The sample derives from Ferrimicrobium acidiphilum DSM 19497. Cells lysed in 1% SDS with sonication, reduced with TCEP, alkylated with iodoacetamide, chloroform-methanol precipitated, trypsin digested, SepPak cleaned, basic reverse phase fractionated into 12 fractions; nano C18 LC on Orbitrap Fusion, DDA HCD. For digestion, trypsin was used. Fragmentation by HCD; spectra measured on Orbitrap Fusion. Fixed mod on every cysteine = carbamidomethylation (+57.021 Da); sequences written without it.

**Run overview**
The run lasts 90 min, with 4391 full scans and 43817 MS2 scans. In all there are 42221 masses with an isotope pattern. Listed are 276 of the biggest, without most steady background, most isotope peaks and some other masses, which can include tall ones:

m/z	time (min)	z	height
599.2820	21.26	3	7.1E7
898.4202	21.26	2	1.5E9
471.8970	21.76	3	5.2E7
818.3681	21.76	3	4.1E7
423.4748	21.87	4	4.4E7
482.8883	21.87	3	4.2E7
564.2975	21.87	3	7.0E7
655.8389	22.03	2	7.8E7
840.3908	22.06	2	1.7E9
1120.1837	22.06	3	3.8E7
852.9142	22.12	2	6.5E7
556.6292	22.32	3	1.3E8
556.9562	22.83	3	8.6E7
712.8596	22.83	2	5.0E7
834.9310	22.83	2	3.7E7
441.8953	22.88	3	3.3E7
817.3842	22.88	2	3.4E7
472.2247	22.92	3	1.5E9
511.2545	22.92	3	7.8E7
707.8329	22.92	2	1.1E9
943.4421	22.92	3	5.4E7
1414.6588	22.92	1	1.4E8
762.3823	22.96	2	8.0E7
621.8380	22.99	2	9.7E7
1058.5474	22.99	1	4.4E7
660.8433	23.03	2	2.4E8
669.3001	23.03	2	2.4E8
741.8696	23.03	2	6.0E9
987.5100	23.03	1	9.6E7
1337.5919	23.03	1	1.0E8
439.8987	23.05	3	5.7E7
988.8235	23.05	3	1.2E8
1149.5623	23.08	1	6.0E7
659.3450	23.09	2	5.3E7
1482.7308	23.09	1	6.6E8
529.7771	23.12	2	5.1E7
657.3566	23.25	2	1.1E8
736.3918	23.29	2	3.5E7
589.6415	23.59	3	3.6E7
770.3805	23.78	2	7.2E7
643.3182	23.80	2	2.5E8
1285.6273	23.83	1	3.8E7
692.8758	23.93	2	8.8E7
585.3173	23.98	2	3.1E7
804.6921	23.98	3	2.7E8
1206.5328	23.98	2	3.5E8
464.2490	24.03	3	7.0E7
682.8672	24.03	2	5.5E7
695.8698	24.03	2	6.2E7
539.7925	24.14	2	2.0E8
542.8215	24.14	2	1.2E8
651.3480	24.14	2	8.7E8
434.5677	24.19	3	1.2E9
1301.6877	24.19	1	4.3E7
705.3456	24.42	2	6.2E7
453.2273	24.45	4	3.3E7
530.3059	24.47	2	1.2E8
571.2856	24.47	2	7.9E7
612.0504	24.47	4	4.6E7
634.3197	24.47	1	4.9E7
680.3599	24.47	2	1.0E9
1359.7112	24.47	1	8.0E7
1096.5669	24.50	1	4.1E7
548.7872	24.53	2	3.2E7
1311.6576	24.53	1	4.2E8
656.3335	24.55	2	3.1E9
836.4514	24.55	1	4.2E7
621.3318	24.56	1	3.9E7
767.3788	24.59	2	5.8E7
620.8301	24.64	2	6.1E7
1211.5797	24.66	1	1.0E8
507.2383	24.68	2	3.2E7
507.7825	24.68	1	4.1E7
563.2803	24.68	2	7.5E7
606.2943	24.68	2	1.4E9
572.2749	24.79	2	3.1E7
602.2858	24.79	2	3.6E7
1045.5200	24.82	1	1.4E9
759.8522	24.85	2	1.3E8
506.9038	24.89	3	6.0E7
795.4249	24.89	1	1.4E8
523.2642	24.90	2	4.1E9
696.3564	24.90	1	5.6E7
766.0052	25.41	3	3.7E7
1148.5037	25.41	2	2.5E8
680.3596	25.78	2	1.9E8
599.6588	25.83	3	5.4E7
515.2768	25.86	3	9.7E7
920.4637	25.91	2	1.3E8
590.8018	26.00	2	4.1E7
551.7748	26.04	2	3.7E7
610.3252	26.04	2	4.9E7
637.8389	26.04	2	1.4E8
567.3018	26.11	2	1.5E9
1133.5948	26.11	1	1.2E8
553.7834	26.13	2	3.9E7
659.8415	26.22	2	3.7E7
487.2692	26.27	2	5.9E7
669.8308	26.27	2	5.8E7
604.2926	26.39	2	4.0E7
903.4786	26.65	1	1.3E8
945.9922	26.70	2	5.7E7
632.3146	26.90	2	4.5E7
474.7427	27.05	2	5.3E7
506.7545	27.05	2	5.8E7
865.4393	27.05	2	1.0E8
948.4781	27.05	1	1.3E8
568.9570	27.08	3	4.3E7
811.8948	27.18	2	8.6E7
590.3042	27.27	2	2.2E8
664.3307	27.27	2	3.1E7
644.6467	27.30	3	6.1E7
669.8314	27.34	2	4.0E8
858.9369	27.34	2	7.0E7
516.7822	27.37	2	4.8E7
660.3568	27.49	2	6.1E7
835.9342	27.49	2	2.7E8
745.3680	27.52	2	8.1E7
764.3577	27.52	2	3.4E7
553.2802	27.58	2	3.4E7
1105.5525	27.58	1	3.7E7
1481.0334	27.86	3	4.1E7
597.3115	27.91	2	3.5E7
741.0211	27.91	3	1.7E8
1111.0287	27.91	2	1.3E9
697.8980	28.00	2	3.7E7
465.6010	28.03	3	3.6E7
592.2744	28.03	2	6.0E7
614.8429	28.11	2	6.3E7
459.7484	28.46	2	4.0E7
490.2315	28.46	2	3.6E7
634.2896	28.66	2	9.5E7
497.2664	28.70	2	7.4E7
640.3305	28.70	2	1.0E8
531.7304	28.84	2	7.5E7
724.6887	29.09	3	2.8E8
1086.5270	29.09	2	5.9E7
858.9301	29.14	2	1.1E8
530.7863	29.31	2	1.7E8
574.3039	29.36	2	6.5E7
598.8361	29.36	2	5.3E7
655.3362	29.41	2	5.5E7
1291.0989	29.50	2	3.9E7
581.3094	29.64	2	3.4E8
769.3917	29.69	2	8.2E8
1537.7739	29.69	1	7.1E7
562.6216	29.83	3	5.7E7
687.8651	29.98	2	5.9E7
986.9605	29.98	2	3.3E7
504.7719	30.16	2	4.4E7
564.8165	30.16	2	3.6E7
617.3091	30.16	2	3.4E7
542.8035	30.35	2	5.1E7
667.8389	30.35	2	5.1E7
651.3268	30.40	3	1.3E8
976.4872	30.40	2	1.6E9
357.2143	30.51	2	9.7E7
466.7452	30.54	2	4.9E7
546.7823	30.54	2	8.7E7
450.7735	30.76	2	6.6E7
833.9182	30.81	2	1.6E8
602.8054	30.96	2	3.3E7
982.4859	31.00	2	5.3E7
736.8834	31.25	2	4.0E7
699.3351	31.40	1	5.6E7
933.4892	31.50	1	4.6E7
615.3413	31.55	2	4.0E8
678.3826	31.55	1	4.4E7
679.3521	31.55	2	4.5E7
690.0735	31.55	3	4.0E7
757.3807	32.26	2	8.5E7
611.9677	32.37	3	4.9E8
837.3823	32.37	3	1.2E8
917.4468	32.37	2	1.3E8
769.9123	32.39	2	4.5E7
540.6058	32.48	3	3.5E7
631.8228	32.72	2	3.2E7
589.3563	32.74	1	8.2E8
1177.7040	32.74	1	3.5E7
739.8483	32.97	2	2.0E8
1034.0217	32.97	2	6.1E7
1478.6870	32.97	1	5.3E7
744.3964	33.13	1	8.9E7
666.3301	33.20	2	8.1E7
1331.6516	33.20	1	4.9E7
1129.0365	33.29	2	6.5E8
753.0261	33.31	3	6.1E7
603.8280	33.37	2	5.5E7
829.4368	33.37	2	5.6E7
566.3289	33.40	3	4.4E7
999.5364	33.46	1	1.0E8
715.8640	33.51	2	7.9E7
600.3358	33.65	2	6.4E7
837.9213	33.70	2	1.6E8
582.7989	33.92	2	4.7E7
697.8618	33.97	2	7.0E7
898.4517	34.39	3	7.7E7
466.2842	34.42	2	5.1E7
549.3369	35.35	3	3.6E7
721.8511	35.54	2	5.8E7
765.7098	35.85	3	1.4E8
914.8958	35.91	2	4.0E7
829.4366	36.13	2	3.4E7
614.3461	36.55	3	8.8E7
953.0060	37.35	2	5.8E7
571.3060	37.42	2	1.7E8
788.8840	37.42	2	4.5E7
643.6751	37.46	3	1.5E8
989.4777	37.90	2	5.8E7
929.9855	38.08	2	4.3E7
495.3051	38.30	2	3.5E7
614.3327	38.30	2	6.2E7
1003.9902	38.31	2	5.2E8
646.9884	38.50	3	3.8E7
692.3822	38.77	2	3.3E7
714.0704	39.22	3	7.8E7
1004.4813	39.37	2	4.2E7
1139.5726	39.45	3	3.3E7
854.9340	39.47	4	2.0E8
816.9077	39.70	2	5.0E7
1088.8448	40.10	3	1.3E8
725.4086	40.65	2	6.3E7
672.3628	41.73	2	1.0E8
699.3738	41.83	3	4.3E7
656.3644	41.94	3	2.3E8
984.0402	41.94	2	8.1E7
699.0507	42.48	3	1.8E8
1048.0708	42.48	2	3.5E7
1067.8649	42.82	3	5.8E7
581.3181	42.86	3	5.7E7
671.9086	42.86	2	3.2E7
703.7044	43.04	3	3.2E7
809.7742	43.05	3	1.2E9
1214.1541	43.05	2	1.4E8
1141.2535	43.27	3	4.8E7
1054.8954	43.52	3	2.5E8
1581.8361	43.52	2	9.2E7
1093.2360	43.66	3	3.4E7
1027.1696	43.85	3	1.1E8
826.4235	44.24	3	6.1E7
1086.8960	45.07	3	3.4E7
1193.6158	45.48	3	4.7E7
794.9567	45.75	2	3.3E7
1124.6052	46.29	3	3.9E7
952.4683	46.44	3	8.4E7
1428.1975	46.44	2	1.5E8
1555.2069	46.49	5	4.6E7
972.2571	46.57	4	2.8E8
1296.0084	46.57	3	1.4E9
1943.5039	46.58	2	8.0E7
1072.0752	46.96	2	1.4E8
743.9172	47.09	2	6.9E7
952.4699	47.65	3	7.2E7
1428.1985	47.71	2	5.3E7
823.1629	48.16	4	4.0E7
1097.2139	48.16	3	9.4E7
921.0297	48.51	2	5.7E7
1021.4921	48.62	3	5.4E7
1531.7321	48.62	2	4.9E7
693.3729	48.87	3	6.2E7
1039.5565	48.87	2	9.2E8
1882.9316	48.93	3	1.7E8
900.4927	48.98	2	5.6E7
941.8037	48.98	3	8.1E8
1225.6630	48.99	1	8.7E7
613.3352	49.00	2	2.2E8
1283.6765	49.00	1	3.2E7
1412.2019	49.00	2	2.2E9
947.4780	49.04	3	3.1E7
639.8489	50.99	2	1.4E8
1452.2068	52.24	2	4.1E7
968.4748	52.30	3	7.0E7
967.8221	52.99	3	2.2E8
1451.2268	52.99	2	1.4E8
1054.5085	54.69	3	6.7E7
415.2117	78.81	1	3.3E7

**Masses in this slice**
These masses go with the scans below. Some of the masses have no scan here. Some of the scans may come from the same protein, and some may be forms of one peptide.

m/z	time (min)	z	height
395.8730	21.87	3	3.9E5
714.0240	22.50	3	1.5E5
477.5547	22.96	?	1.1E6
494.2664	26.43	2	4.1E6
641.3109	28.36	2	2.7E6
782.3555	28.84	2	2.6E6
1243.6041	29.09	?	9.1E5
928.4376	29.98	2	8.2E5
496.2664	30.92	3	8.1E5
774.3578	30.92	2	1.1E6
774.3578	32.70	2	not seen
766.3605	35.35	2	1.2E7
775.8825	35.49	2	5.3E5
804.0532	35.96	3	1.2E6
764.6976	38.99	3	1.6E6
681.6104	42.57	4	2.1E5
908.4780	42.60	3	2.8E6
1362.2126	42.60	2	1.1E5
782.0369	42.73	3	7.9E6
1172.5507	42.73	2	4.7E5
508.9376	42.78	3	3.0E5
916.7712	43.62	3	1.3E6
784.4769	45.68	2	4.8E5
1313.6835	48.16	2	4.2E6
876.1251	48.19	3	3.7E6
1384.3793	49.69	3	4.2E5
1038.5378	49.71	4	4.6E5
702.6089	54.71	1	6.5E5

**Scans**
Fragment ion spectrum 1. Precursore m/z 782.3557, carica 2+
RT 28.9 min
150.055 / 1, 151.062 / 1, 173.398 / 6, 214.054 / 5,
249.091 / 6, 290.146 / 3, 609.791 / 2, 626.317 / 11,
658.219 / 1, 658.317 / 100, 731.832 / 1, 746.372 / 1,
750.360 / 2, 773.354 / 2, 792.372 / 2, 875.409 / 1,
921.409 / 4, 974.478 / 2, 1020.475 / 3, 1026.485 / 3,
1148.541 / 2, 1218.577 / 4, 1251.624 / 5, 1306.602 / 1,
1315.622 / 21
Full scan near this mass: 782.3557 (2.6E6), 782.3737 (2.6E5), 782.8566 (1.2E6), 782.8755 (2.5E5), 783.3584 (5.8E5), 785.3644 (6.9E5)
Explained peaks:
290.146 y2 +DR
746.372 y6
875.409 y7 +E
974.478 y8 +V
1218.577 y10 +PM[+15.9949]
609.791 y10^2+
1315.622 y11 +P
658.317 y11^2+
731.832 y12^2+ +M[+15.9949]
249.091 b2 +TM[+15.9949]
1251.624 y11-CH4SO
626.317 y11-CH4SO^2+
750.360 prec-CH4SO^2+
773.354 prec-H2O^2+
Suggested sequence: TM[+15.9949]PPM[+15.9949]VEVELDDR [99%]
From: Large ribosomal subunit protein uL6 (rplF, A0A0D8FYR3)

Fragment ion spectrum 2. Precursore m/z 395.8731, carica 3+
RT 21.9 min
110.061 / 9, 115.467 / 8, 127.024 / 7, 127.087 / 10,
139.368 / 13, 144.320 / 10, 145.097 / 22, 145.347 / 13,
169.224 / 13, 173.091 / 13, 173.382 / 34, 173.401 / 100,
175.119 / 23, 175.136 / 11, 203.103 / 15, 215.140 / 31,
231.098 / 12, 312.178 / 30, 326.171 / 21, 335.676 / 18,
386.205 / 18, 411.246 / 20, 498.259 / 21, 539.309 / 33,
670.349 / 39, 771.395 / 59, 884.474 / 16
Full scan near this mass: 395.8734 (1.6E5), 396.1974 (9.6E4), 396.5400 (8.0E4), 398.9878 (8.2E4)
Explained peaks:
175.119 y1 +R
312.178 y2 +H
411.246 y3 +V
539.309 y4 +Q
670.349 y5 +M
335.676 y5^2+
771.395 y6 +T
386.205 y6^2+
884.474 y7 +L
173.091 b2 +AT
498.259 b5-H2O
145.097 a2
203.103 int TE-CO
215.140 int LT
231.098 int TE
Suggested sequence: ATELTMQVHR [99%]
From: ATP-dependent Clp protease adapter protein ClpS (clpS, A0A0D8FTN3)

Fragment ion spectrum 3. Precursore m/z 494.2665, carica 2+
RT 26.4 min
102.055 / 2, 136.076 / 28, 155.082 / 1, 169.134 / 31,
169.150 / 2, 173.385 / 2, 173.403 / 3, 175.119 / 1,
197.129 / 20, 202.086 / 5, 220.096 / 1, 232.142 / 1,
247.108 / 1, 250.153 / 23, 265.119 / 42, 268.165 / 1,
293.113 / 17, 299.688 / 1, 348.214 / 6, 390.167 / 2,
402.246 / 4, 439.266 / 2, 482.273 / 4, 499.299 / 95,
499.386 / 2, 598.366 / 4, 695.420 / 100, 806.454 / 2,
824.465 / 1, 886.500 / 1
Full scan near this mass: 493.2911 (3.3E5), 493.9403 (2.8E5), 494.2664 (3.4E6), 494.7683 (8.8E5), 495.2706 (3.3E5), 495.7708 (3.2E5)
Explained peaks:
175.119 y1 +R
232.142 y2 +G
402.246 y4 +GI
499.299 y5 +P
250.153 y5^2+
598.366 y6 +V
299.688 y6^2+
695.420 y7 +P
348.214 y7^2+
824.465 y8 +E
293.113 b2 +YE
390.167 b3 +P
482.273 y5-NH3
806.454 y8-H2O
265.119 a2
155.082 int PG
169.134 int PV-CO
197.129 int PV
268.165 int PGI
102.055 Imm-E
136.076 Imm-Y
Suggested sequence: YEPVPGIGR [99%]
From: Kynureninase (kynU, A0A0D8FX77)

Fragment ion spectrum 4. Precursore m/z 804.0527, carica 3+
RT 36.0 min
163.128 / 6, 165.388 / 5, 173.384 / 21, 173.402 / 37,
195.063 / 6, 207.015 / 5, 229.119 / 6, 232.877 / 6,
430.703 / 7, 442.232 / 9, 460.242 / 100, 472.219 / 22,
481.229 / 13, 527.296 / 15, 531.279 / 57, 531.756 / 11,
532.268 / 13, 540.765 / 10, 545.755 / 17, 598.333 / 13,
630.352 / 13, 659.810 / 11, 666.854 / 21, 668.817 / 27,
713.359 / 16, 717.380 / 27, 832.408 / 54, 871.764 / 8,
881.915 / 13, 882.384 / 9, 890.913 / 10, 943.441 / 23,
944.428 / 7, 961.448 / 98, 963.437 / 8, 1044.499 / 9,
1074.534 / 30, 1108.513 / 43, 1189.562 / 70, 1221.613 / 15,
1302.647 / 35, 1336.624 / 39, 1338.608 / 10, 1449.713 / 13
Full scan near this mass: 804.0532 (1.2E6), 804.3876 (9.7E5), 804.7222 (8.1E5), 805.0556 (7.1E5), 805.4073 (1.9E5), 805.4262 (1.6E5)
Explained peaks:
460.242 y4
531.279 y5 +A
630.352 y6 +V
717.380 y7 +S
832.408 y8 +D
1074.534 y10 +LE
1189.562 y11 +D
1302.647 y12 +L
527.296 b5
598.333 b6 +A
713.359 b7 +D
430.703 b8^2+ +M[+15.9949]
961.448 b9 +T
481.229 b9^2+
1108.513 b10 +F
1336.624 b12 +LD
668.817 b12^2+
1449.713 b13 +L
890.913 b16^2+ +EDS
442.232 y4-H2O
943.441 b9-H2O
472.219 b9-H2O^2+
545.755 b10-H2O^2+
659.810 b12-H2O^2+
229.119 int DI
Suggested sequence: ARDIAADM[+15.9949]TFLDLEDSVAPSEK [99%]
From: Malyl-CoA lyase (mcl1, A0A0D8FWP4)

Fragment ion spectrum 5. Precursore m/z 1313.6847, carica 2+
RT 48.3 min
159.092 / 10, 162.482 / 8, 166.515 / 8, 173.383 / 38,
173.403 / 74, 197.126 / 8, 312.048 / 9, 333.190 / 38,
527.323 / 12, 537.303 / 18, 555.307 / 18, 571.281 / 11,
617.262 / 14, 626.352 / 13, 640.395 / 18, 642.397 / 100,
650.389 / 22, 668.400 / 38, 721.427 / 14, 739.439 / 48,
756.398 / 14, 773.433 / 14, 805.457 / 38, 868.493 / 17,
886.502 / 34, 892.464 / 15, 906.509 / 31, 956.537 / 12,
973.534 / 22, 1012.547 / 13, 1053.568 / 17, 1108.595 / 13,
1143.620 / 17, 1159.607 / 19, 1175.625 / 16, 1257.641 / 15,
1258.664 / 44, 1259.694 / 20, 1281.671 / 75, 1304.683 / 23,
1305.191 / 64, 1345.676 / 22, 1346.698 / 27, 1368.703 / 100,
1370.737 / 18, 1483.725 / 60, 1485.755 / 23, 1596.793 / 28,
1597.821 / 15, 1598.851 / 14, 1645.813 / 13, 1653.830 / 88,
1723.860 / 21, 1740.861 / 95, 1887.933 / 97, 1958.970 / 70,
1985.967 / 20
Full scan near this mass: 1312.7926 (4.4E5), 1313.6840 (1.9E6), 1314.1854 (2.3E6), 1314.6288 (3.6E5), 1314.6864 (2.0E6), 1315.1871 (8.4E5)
Explained peaks:
333.190 y3 +GTR
642.397 y6 +PLV
805.457 y7 +Y
906.509 y8 +T
1053.568 y9 +F
1281.671 y11 +PM
1368.703 y12 +S
1483.725 y13 +D
1596.793 y14 +L
1653.830 y15 +G
1740.861 y16 +S
1887.933 y17 +F
1958.970 y18 +A
555.307 b6
668.400 b7 +I
739.439 b8 +A
886.502 b9 +F
973.534 b10 +S
1143.620 b12 +GL
1258.664 b13 +D
1345.676 b14 +S
527.323 y5-H2O
1723.860 y16-NH3
537.303 b6-H2O
650.389 b7-H2O
721.427 b8-H2O
868.493 b9-H2O
1012.547 b11-H2O
1304.683 prec-H2O^2+
1305.191 prec-NH3^2+
Suggested sequence: LPVGSTIAFSGLDSPMFTYPLVGTR [99%]
From: Glycosyltransferase RgtA/B/C/D-like domain-containing protein (FEAC_29130, A0A0D8FQC8)

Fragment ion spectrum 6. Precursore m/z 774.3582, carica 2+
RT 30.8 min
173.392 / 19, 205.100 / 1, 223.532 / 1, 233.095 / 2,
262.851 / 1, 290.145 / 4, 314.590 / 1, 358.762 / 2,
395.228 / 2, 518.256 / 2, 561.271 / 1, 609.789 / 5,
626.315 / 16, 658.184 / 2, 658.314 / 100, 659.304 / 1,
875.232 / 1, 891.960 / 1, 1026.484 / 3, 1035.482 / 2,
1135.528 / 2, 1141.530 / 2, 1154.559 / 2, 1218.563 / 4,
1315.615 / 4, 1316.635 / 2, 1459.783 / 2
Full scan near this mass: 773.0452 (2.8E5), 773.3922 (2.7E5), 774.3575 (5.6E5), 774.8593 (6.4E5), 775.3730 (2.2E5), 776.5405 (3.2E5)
Relative to scan 1, this peptide measures about 15.99 Da lighter. The peaks in common include that scan's y2, y10, y10^2+, y11 and y11^2+. Moved by the same mass: scan 1's b2 to 233.095.
Explained peaks:
290.145 y2 +DR
518.256 y4 +LD
1218.563 y10
609.789 y10^2+
1315.615 y11 +P
658.314 y11^2+
233.095 b2 +TM
1154.559 y10-CH4SO
626.315 y11-CH4SO^2+
205.100 a2
Suggested sequence: TMPPM[+15.9949]VEVELDDR [90%]
From: Large ribosomal subunit protein uL6 (rplF, A0A0D8FYR3)

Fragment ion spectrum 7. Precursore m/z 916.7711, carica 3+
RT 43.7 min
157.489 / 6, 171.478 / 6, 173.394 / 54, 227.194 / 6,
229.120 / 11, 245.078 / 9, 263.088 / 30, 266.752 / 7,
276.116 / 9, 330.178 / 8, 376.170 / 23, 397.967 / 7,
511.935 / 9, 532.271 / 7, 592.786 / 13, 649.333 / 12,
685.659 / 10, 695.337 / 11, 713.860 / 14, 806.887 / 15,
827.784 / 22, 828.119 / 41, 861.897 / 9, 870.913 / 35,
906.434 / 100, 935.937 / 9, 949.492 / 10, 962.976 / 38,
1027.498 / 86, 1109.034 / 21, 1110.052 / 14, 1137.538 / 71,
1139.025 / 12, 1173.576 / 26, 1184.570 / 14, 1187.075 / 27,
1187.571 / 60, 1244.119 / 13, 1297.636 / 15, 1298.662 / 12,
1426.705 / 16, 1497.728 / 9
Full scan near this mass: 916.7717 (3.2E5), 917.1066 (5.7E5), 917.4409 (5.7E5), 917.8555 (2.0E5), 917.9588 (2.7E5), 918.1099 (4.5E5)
Explained peaks:
263.088 y2 +DE
376.170 y3 +I
532.271 y5 +GV
695.337 y6 +Y
1184.570 b10
592.786 b10^2+
1297.636 b11 +L
649.333 b11^2+
1426.705 b12 +E
713.860 b12^2+
1497.728 b13 +A
806.887 b14^2+ +D
870.913 b15^2+ +Q
906.434 b16^2+ +A
962.976 b17^2+ +L
1027.498 b18^2+ +E
1109.034 b19^2+ +Y
1137.538 b20^2+ +G
1187.075 b21^2+ +V
245.078 y2-H2O
861.897 b15-H2O^2+
229.120 int ID
1187.571 b21^2+ isotope
Suggested sequence: IAHDTDRDFILEADQALEYGVIDE [99%]
From: ATP-dependent Clp protease proteolytic subunit (clpP, A0A0D8FXX7)

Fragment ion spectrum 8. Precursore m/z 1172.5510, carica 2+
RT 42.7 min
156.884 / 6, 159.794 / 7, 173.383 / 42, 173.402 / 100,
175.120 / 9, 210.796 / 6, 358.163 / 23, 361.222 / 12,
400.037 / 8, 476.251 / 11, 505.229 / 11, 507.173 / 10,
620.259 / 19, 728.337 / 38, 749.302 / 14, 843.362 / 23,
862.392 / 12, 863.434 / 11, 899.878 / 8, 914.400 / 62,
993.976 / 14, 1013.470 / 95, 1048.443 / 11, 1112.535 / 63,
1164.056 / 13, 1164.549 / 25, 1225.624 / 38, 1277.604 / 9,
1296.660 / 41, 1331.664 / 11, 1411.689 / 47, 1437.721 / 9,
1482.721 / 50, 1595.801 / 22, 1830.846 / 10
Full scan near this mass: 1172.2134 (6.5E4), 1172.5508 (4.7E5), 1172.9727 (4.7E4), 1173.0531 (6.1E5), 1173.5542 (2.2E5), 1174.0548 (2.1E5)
Explained peaks:
175.120 y1 +R
361.222 y3 +SV
476.251 y4 +D
728.337 y6 +HD
843.362 y7 +D
914.400 y8 +A
1013.470 y9 +V
1112.535 y10 +V
1225.624 y11 +L
1296.660 y12 +A
1411.689 y13 +D
1482.721 y14 +A
1595.801 y15 +L
993.976 y18^2+ +FDE
358.163 b3 +LED
505.229 b4 +F
620.259 b5 +D
749.302 b6 +E
862.392 b7 +L
1048.443 b9 +AD
1164.056 prec-NH3^2+
507.173 int EDFD
1164.549 prec-NH3^2+ isotope
Suggested sequence: LEDFDELADALVVADHDDSVR [99%]
From: 1,4-dihydroxy-2-naphthoyl-CoA synthase (menB2, A0A0D8FPT0)

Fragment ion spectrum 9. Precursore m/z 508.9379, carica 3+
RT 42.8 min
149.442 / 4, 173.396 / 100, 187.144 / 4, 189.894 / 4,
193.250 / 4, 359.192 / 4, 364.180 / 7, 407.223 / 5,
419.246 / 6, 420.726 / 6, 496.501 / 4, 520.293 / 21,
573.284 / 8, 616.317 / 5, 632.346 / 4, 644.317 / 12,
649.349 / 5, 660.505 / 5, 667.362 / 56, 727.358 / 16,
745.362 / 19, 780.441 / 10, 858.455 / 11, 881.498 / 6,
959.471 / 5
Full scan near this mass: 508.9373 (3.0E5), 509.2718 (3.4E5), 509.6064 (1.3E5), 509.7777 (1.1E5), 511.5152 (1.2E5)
Explained peaks:
419.246 y3 +IMR
520.293 y4 +T
667.362 y5 +F
780.441 y6 +L
881.498 y7 +T
573.284 b5
644.317 b6 +A
745.362 b7 +T
858.455 b8 +L
649.349 y5-H2O
727.358 b7-H2O
364.180 b7-H2O^2+
420.726 b8-H2O^2+
Suggested sequence: GRN[+0.9840]PFATLFTIMR [95%]
From: Glycosyltransferase RgtA/B/C/D-like domain-containing protein (FEAC_29130, A0A0D8FQC8)

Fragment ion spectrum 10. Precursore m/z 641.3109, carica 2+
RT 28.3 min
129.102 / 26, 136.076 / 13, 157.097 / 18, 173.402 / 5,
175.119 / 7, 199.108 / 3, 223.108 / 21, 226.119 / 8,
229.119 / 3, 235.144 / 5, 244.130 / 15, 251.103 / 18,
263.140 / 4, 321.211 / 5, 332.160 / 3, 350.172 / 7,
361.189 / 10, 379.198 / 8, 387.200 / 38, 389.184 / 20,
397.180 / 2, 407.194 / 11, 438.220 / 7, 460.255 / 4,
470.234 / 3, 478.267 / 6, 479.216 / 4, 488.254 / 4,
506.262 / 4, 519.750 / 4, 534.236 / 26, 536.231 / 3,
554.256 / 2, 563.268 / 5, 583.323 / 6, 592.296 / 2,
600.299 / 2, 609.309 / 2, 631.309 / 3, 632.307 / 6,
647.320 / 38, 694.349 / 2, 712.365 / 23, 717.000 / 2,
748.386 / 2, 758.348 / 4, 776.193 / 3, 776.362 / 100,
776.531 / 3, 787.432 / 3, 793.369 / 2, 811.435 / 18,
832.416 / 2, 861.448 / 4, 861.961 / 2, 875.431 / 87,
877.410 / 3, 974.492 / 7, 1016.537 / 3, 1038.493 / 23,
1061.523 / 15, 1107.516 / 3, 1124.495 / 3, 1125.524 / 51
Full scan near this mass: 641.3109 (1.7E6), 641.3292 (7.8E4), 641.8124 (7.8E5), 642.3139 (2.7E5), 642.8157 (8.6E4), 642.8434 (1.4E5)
Explained peaks:
175.119 y1 +R
387.200 y3 +PD
534.236 y4 +M[+15.9949]
647.320 y5 +L
776.362 y6 +E
875.431 y7 +V
438.220 y7^2+
1038.493 y8 +Y
519.750 y8^2+
1125.524 y9 +S
563.268 y9^2+
157.097 b2 +GV
244.130 b3 +S
407.194 b4 +Y
506.262 b5 +V
748.386 b7 +EL
470.234 y4-CH4SO
583.323 y5-CH4SO
712.365 y6-CH4SO
758.348 y6-H2O
811.435 y7-CH4SO
974.492 y8-CH4SO
1061.523 y9-CH4SO
554.256 y9-H2O^2+
226.119 b3-H2O
389.184 b4-H2O
488.254 b5-H2O
877.410 b8-H2O
129.102 a2
379.198 a4
478.267 a5
609.309 prec-CH4SO^2+
632.307 prec-H2O^2+
223.108 int SY-CO
229.119 int VE
235.144 int YV-CO
251.103 int SY
263.140 int YV
332.160 int VSY-H2O
350.172 int VSY
479.216 int SYVE
136.076 Imm-Y
Suggested sequence: GVSYVELM[+15.9949]PDR [99%]
From: aconitate hydratase (acoA3, A0A0D8FRU2)

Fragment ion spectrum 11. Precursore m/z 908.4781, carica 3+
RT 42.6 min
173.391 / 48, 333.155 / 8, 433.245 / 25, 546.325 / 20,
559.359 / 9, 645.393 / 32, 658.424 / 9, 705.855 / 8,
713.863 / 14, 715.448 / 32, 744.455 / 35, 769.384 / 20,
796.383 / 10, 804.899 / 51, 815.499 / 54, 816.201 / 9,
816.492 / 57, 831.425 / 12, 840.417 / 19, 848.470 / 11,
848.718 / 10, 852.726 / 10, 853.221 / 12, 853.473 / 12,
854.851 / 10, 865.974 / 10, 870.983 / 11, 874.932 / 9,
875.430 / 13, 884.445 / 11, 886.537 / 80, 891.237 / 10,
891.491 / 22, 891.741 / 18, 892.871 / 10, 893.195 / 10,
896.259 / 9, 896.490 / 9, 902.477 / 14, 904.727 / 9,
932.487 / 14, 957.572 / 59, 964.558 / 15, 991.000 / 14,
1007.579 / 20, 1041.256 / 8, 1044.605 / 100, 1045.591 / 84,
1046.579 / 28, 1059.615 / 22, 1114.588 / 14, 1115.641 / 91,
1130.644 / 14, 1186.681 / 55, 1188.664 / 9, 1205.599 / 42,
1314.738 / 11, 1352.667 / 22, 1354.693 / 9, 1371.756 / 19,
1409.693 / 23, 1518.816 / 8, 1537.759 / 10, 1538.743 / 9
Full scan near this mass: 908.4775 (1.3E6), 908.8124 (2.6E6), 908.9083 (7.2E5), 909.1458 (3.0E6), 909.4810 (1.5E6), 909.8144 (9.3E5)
Explained peaks:
433.245 y5
546.325 y6 +L
645.393 y7 +V
744.455 y8 +V
815.499 y9 +A
886.537 y10 +A
957.572 y11 +A
1044.605 y12 +S
1115.641 y13 +A
1186.681 y14 +A
1314.738 y15 +Q
1371.756 y16 +G
1518.816 y17 +F
896.490 y19^2+ +LC
831.425 b7
932.487 b8 +T
1205.599 b10 +LC
1352.667 b11 +F
1409.693 b12 +G
1537.759 b13 +Q
769.384 b13^2+
804.899 b14^2+ +A
840.417 b15^2+ +A
796.383 b14-NH3^2+
874.932 b16-H2O^2+
875.430 b16-NH3^2+
902.477 prec-H2O^3+
333.155 int FGQ
Suggested sequence: YIRPDVSTLCFGQAASAAAVVLSAGAK [99%]
From: ATP-dependent Clp protease proteolytic subunit (clpP, A0A0D8FXX7)

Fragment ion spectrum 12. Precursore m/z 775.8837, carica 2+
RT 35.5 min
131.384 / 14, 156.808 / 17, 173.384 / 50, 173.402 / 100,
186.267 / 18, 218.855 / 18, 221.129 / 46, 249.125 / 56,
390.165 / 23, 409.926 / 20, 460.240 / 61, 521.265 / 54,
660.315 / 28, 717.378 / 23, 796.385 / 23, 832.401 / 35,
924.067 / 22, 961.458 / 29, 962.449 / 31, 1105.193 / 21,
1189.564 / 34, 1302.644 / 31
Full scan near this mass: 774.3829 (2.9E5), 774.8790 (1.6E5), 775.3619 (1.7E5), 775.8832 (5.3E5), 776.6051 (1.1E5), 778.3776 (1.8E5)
Compared with scan 4, this peptide measures about 859.38 Da lighter. The peaks in common include that scan's y4, y7, y8, y11 and y12. Shifted by that mass: that scan's b10 to 249.125 (b2 here).
Explained peaks:
460.240 y4
717.378 y7 +SVA
832.401 y8 +D
961.458 y9 +E
1189.564 y11 +DL
1302.644 y12 +L
249.125 b2 +TF
221.129 a2
Suggested sequence: TFLDLEDSVAPSEK [90%]
From: Malyl-CoA lyase (mcl1, A0A0D8FWP4)

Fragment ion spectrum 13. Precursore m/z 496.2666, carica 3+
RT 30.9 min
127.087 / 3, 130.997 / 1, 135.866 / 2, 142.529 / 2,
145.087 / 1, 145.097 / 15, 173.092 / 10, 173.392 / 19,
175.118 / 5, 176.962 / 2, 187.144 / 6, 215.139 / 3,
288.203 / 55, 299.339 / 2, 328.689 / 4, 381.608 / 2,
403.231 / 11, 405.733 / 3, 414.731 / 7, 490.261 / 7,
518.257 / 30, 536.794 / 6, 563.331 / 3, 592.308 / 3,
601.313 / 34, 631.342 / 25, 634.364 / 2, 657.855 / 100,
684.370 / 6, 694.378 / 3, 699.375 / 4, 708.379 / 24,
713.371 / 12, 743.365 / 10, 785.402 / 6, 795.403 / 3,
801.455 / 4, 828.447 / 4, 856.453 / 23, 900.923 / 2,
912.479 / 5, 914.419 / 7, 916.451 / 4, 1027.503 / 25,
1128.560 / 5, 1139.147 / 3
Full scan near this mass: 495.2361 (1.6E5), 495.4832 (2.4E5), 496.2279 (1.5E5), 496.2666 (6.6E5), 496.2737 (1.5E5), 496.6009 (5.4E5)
Explained peaks:
175.118 y1 +R
288.203 y2 +L
403.231 y3 +D
518.257 y4 +D
631.342 y5 +L
536.794 y9^2+
601.313 y10^2+ +E
657.855 y11^2+ +I
708.379 y12^2+ +T
173.092 b2 +AT
743.365 b7
856.453 b8 +L
592.308 y10-H2O^2+
699.375 y12-H2O^2+
145.097 a2
490.261 prec-H2O^3+
187.144 int TI-CO
215.139 int TI
Suggested sequence: ATIERDGLLDDLR [99%]
From: aconitate hydratase (acoA3, A0A0D8FRU2)

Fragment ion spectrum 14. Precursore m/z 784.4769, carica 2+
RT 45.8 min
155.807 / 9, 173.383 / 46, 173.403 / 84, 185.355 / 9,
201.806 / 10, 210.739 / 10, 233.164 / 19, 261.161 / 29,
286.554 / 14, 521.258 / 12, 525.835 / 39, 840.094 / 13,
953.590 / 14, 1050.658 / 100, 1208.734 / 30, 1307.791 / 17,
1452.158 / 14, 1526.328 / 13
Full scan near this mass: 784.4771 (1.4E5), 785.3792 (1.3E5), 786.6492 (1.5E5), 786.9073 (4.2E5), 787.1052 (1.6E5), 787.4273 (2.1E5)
Explained peaks:
953.590 y9
1050.658 y10 +P
525.835 y10^2+
1208.734 y12 +GT
1307.791 y13 +V
261.161 b2 +FL
233.164 a2
Suggested sequence: FLVGTPPVLQ[+0.9840]LAALK [80%]
From: Kynureninase (kynU, A0A0D8FX77), if the peptide is right

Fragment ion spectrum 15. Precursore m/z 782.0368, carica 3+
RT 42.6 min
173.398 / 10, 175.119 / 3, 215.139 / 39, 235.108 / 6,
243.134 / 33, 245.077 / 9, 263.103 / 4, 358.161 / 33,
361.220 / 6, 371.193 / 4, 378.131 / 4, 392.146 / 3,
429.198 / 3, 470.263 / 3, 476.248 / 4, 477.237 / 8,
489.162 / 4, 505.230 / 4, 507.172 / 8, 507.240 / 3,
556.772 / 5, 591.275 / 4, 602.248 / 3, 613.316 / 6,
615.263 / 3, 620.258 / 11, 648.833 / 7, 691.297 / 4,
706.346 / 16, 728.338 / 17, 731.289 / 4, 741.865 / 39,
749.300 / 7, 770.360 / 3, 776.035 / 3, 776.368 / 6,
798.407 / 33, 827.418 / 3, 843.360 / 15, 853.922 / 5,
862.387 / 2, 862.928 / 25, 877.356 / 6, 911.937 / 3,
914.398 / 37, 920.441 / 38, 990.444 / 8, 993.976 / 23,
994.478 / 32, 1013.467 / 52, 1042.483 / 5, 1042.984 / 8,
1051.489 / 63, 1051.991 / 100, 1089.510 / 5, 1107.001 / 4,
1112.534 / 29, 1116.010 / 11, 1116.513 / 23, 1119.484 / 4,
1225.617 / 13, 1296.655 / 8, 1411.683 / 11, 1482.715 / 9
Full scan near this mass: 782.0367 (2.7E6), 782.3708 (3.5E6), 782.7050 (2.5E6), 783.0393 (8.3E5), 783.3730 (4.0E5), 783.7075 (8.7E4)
The same neutral mass as scan 8, at another charge and at about the same time. The peaks in common include that scan's y8, y9, y10, y11, y12, y13, y14 and y18^2+.
Explained peaks:
175.119 y1 +R
361.220 y3 +SV
476.248 y4 +D
591.275 y5 +D
728.338 y6 +H
843.360 y7 +D
914.398 y8 +A
1013.467 y9 +V
507.240 y9^2+
1112.534 y10 +V
556.772 y10^2+
1225.617 y11 +L
613.316 y11^2+
1296.655 y12 +A
648.833 y12^2+
1411.683 y13 +D
706.346 y13^2+
1482.715 y14 +A
741.865 y14^2+
798.407 y15^2+ +L
862.928 y16^2+ +E
920.441 y17^2+ +D
993.976 y18^2+ +F
1051.489 y19^2+ +D
1116.010 y20^2+ +E
243.134 b2 +LE
358.161 b3 +D
505.230 b4 +F
620.258 b5 +D
749.300 b6 +E
862.387 b7 +L
1119.484 b10 +ADA
853.922 y16-H2O^2+
1042.483 y19-H2O^2+
1042.984 y19-NH3^2+
1107.001 y20-H2O^2+
602.248 b5-H2O
731.289 b6-H2O
215.139 a2
477.237 a4
776.035 prec-H2O^3+
776.368 prec-NH3^3+
235.108 int DF-CO
245.077 int ED
263.103 int DF
371.193 int LADA
378.131 int DFD
392.146 int EDF
429.198 int DELA
507.172 int EDFD
994.478 y18^2+ isotope
1051.991 y19^2+ isotope
1116.513 y20^2+ isotope
Suggested sequence: LEDFDELADALVVADHDDSVR [99%]
From: 1,4-dihydroxy-2-naphthoyl-CoA synthase (menB2, A0A0D8FPT0)

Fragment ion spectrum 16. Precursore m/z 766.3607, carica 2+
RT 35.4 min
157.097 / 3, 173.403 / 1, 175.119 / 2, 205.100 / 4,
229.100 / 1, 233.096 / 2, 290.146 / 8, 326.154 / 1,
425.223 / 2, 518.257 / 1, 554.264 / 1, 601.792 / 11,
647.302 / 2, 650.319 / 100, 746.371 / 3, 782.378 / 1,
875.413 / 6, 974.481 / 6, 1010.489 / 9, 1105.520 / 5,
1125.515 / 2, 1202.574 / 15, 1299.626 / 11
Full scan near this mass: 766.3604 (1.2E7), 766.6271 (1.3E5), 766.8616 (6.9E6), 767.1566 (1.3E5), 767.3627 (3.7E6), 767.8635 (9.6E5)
Relative to scan 6, this peptide measures about 16.00 Da lighter. The peaks in common include scan 6's b2, y2 and y4. Shifted by that mass, divided by the ion's charge: scan 6's y10 to 1202.574, y10^2+ to 601.792, y11 to 1299.626, y11^2+ to 650.319.
Explained peaks:
175.119 y1 +R
290.146 y2 +D
518.257 y4 +LD
647.302 y5 +E
746.371 y6 +V
875.413 y7 +E
974.481 y8 +V
1105.520 y9 +M
1202.574 y10 +P
601.792 y10^2+
1299.626 y11 +P
650.319 y11^2+
233.096 b2 +TM
205.100 a2
229.100 int MP
326.154 int MPP
425.223 int PPMV
554.264 int PPMVE
Suggested sequence: TMPPMVEVELDDR [99%]
From: Large ribosomal subunit protein uL6 (rplF, A0A0D8FYR3)

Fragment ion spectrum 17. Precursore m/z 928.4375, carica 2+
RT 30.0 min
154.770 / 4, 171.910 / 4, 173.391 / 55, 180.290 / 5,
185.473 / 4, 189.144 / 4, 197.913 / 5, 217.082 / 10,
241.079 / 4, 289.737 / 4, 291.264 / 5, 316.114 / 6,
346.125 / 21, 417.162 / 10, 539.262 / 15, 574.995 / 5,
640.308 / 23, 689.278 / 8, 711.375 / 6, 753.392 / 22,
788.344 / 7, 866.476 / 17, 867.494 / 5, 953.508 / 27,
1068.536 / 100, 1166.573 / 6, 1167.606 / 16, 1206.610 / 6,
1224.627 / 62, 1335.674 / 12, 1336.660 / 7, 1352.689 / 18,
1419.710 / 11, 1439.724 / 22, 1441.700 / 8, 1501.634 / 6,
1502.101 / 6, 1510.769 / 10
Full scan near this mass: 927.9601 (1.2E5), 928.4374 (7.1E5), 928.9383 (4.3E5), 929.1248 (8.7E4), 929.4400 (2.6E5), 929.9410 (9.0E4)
Explained peaks:
539.262 y4
640.308 y5 +T
753.392 y6 +L
866.476 y7 +I
953.508 y8 +S
1068.536 y9 +N[+0.9840]
1167.606 y10 +V
1224.627 y11 +G
1352.689 y12 +Q
1439.724 y13 +S
1510.769 y14 +A
217.082 b2 +TD
346.125 b3 +E
417.162 b4 +A
689.278 b7 +SQG
788.344 b8 +V
1206.610 y11-H2O
1335.674 y12-NH3
316.114 int DEA
Suggested sequence: TDEASQGVN[+0.9840]SILTSYNR [99%]
From: aconitate hydratase (acoA3, A0A0D8FRU2)

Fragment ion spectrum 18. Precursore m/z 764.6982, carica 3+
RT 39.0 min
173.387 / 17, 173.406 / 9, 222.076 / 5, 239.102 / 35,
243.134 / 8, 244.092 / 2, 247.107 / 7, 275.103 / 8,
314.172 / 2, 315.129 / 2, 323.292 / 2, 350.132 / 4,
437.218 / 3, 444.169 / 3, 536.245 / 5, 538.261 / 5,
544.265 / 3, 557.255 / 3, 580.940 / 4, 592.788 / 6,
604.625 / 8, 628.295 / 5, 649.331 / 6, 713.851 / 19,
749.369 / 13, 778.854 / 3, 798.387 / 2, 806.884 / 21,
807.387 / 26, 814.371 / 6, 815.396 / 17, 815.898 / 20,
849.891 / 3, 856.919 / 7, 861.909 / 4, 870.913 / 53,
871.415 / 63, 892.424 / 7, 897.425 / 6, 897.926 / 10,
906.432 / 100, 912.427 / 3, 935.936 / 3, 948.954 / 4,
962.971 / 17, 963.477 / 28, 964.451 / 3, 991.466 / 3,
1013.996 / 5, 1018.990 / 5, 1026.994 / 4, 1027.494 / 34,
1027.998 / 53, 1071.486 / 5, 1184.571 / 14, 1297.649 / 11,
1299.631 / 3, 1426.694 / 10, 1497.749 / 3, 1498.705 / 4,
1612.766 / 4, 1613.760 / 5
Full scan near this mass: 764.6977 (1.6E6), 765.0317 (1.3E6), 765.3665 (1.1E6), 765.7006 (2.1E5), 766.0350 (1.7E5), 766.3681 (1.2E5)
Compared with scan 7, the neutral mass is about 456.22 Da lighter. Recurring here: scan 7's b11^2+, b12, b12^2+, b14^2+, b15^2+, b16^2+, b17^2+ and b18^2+.
Explained peaks:
239.102 y2 +YG
437.218 b4
538.261 b5 +T
1071.486 b9
536.245 b9^2+
1184.571 b10 +I
592.788 b10^2+
1297.649 b11 +L
649.331 b11^2+
1426.694 b12 +E
713.851 b12^2+
749.369 b13^2+ +A
1612.766 b14 +D
806.884 b14^2+
870.913 b15^2+ +Q
906.432 b16^2+ +A
962.971 b17^2+ +L
1027.494 b18^2+ +E
350.132 y3-H2O
861.909 b15-H2O^2+
897.425 b16-H2O^2+
897.926 b16-NH3^2+
1018.990 b18-NH3^2+
243.134 int LE
244.092 int DQ
314.172 int LEA
315.129 int ADQ
444.169 int EADQ
807.387 b14^2+ isotope
871.415 b15^2+ isotope
963.477 b17^2+ isotope
1027.998 b18^2+ isotope
1613.760 b14 isotope
Suggested sequence: IAHDTDRDFILEADQALEYG [99%]
From: ATP-dependent Clp protease proteolytic subunit (clpP, A0A0D8FXX7)

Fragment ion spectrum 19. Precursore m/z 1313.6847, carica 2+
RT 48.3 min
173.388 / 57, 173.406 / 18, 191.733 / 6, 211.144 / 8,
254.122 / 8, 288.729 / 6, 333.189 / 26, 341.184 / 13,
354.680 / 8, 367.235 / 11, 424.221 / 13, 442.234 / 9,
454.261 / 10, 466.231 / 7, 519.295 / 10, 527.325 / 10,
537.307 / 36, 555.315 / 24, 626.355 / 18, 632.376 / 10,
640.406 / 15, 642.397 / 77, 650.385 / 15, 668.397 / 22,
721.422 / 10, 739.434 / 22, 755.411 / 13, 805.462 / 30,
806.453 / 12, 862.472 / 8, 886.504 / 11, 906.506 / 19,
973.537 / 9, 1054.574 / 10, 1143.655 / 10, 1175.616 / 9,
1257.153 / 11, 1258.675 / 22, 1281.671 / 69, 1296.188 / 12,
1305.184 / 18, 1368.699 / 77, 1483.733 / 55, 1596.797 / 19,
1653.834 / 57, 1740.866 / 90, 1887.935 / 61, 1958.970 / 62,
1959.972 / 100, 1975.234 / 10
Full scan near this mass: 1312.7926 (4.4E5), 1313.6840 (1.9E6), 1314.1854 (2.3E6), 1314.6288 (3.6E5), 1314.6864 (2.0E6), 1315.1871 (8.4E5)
The same precursor as scan 5 and at about the same time. Shared peaks include that scan's y11, y12, y13, y14, y15, y16, y17 and y18.
Explained peaks:
333.189 y3 +GTR
642.397 y6 +PLV
805.462 y7 +Y
906.506 y8 +T
1281.671 y11 +PMF
1368.699 y12 +S
1483.733 y13 +D
1596.797 y14 +L
1653.834 y15 +G
1740.866 y16 +S
1887.935 y17 +F
1958.970 y18 +A
1257.153 y24^2+
211.144 b2 +LP
367.235 b4 +VG
454.261 b5 +S
555.315 b6 +T
668.397 b7 +I
739.434 b8 +A
886.504 b9 +F
973.537 b10 +S
1143.655 b12 +GL
1258.675 b13 +D
527.325 y5-H2O
537.307 b6-H2O
650.385 b7-H2O
721.422 b8-H2O
640.406 a7
1305.184 prec-NH3^2+
341.184 int PVGS
442.234 int PVGST
1959.972 y18 isotope
Suggested sequence: LPVGSTIAFSGLDSPMFTYPLVGTR [99%]
From: Glycosyltransferase RgtA/B/C/D-like domain-containing protein (FEAC_29130, A0A0D8FQC8)

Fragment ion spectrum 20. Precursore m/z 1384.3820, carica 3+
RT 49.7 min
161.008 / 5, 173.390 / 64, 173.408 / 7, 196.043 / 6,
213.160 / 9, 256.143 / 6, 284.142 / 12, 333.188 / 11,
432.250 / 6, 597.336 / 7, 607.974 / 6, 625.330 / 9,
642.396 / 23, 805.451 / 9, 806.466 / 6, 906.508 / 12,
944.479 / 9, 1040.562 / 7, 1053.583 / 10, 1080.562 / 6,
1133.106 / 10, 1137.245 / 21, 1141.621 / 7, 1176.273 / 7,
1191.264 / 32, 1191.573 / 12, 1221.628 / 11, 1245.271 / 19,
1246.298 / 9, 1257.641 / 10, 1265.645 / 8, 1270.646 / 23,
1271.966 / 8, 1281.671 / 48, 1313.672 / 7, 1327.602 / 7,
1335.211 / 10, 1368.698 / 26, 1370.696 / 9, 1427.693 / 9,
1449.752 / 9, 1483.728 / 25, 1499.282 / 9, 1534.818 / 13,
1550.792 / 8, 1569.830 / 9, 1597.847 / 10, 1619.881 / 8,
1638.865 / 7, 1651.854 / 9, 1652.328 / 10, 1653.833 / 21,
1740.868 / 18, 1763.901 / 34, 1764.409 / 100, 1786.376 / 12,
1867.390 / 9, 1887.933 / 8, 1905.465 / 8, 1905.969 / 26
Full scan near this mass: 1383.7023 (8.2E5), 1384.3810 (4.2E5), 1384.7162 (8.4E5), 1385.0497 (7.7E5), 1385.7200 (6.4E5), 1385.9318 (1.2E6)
Relative to scan 5, this peptide measures about 1524.77 Da heavier. Shared peaks include that scan's y8, y9, y11, y12, y13, y15, y16 and y17.
Explained peaks:
333.188 y3 +GTR
432.250 y4 +V
642.396 y6 +PL
805.451 y7 +Y
906.508 y8 +T
1053.583 y9 +F
1281.671 y11 +PM
1368.698 y12 +S
1483.728 y13 +D
1653.833 y15 +GL
1740.868 y16 +S
1887.933 y17 +F
944.479 y17^2+
1313.672 y25^2+
1569.830 y30^2+
1763.901 y33^2+ +PQY
1905.465 y35^2+ +PW
1270.646 y35^3+
213.160 b2 +VI
625.330 b5 +EPW
1638.865 b14
1040.562 b19^2+
597.336 a5
1764.409 y33^2+ isotope
1905.969 y35^2+ isotope
Suggested sequence: VIEPWPQYAAVDRLPVGSTIAFSGLDSPMFTYPLVGTR [99%]
From: Glycosyltransferase RgtA/B/C/D-like domain-containing protein (FEAC_29130, A0A0D8FQC8)

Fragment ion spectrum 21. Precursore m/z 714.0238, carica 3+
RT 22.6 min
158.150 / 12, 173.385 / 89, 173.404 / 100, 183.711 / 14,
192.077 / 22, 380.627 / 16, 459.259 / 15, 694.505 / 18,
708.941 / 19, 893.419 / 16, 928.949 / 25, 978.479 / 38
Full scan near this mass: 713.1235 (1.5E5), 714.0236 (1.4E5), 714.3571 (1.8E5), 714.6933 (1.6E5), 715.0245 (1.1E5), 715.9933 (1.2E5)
Explained peaks:
893.419 y16^2+
928.949 y17^2+ +A
978.479 y18^2+ +V
Suggested sequence: AIVAAGAREDM[+15.9949]ENNVASLHR [60%]
From: ATP-dependent Clp protease adapter protein ClpS (clpS, A0A0D8FTN3), if the peptide is right

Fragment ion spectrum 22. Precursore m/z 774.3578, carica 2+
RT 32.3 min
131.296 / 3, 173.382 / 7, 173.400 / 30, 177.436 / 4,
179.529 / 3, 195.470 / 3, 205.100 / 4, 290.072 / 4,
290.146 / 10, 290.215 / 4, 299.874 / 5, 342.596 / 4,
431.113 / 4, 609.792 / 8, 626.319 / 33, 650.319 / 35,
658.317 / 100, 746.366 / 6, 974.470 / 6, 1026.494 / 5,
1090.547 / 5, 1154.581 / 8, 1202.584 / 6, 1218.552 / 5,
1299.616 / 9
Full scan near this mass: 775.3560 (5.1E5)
The same precursor as scan 6, but 2 min later. Recurring here: scan 6's y2, y10, y10^2+ and y11^2+.
Explained peaks:
290.146 y2 +DR
746.366 y6
974.470 y8 +VE
1218.552 y10 +PM[+15.9949]
609.792 y10^2+
658.317 y11^2+ +P
205.100 a2
Suggested sequence: TMPPM[+15.9949]VEVELDDR [80%] or TM[+15.9949]PPMVEVELDDR [10%]
From: Large ribosomal subunit protein uL6 (rplF, A0A0D8FYR3)

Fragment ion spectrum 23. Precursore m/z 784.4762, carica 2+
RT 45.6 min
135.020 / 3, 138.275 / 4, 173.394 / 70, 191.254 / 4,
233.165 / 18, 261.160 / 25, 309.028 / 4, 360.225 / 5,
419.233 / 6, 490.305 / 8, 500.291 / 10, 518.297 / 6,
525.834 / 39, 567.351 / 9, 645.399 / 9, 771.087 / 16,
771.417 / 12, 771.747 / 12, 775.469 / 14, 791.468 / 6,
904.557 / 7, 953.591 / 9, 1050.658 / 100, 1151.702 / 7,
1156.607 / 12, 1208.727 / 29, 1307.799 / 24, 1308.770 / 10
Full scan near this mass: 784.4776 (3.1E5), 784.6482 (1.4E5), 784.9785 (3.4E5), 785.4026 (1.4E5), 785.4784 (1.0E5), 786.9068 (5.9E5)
Explained peaks:
953.591 y9
1050.658 y10 +P
525.834 y10^2+
1151.702 y11 +T
1208.727 y12 +G
1307.799 y13 +V
261.160 b2 +FL
360.225 b3 +V
518.297 b5 +GT
1308.770 b13
567.351 y11-H2O^2+
645.399 y13-H2O^2+
500.291 b5-H2O
233.165 a2
490.305 a5
775.469 prec-H2O^2+
Suggested sequence: FLVGTPPVLQ[+0.9840]LAALK [80%]
From: Kynureninase (kynU, A0A0D8FX77), if the peptide is right

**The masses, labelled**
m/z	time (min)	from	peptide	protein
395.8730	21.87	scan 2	ATELTMQVHR	clpS
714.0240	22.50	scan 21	AIVAAGAREDM[+15.9949]ENNVASLHR (uncertain)	clpS, if the peptide is right
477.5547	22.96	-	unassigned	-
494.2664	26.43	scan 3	YEPVPGIGR	kynU
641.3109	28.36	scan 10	GVSYVELM[+15.9949]PDR	acoA3
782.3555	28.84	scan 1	TM[+15.9949]PPM[+15.9949]VEVELDDR	rplF
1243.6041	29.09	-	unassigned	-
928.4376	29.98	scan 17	TDEASQGVN[+0.9840]SILTSYNR	acoA3
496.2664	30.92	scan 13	ATIERDGLLDDLR	acoA3
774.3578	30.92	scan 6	TMPPM[+15.9949]VEVELDDR	rplF
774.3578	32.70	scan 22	TMPPM[+15.9949]VEVELDDR (site uncertain)	rplF
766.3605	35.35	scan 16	TMPPMVEVELDDR	rplF
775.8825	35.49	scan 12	TFLDLEDSVAPSEK	mcl1
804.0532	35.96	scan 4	ARDIAADM[+15.9949]TFLDLEDSVAPSEK	mcl1
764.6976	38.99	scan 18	IAHDTDRDFILEADQALEYG	clpP
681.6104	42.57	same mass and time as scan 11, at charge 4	YIRPDVSTLCFGQAASAAAVVLSAGAK	clpP
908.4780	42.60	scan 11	YIRPDVSTLCFGQAASAAAVVLSAGAK	clpP
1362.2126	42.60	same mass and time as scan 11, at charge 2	YIRPDVSTLCFGQAASAAAVVLSAGAK	clpP
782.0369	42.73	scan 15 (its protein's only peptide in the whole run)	LEDFDELADALVVADHDDSVR	menB2 (rests on one peptide)
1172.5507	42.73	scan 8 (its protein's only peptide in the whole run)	LEDFDELADALVVADHDDSVR	menB2 (rests on one peptide)
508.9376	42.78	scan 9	GRN[+0.9840]PFATLFTIMR	Glycosyltransferase RgtA/B/C/D-like domain-containing protein (A0A0D8FQC8)
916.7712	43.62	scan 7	IAHDTDRDFILEADQALEYGVIDE	clpP
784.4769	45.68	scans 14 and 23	FLVGTPPVLQ[+0.9840]LAALK (uncertain)	kynU, if the peptide is right
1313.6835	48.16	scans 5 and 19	LPVGSTIAFSGLDSPMFTYPLVGTR	Glycosyltransferase RgtA/B/C/D-like domain-containing protein (A0A0D8FQC8)
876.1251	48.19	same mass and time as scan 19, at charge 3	LPVGSTIAFSGLDSPMFTYPLVGTR	Glycosyltransferase RgtA/B/C/D-like domain-containing protein (A0A0D8FQC8)
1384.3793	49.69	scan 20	VIEPWPQYAAVDRLPVGSTIAFSGLDSPMFTYPLVGTR	Glycosyltransferase RgtA/B/C/D-like domain-containing protein (A0A0D8FQC8)
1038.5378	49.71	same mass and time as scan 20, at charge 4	VIEPWPQYAAVDRLPVGSTIAFSGLDSPMFTYPLVGTR	Glycosyltransferase RgtA/B/C/D-like domain-containing protein (A0A0D8FQC8)
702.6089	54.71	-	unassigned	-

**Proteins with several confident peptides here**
- Scans 4 and 12: 2 peptides of Malyl-CoA lyase (mcl1, A0A0D8FWP4). These scans cover residues 27-48 of its 313 residues.
- Scans 5, 9, 19 and 20: 3 peptides of Glycosyltransferase RgtA/B/C/D-like domain-containing protein (FEAC_29130, A0A0D8FQC8). These scans cover residues 85-97 and 543-580 of its 767 residues.
- Scans 7, 11 and 18: 3 peptides of ATP-dependent Clp protease proteolytic subunit (clpP, A0A0D8FXX7). These scans cover residues 87-113 and 169-192 of its 202 residues.
- Scans 10, 13 and 17: 3 peptides of aconitate hydratase (acoA3, A0A0D8FRU2). These scans cover residues 57-67, 403-415 and 436-452 of its 753 residues.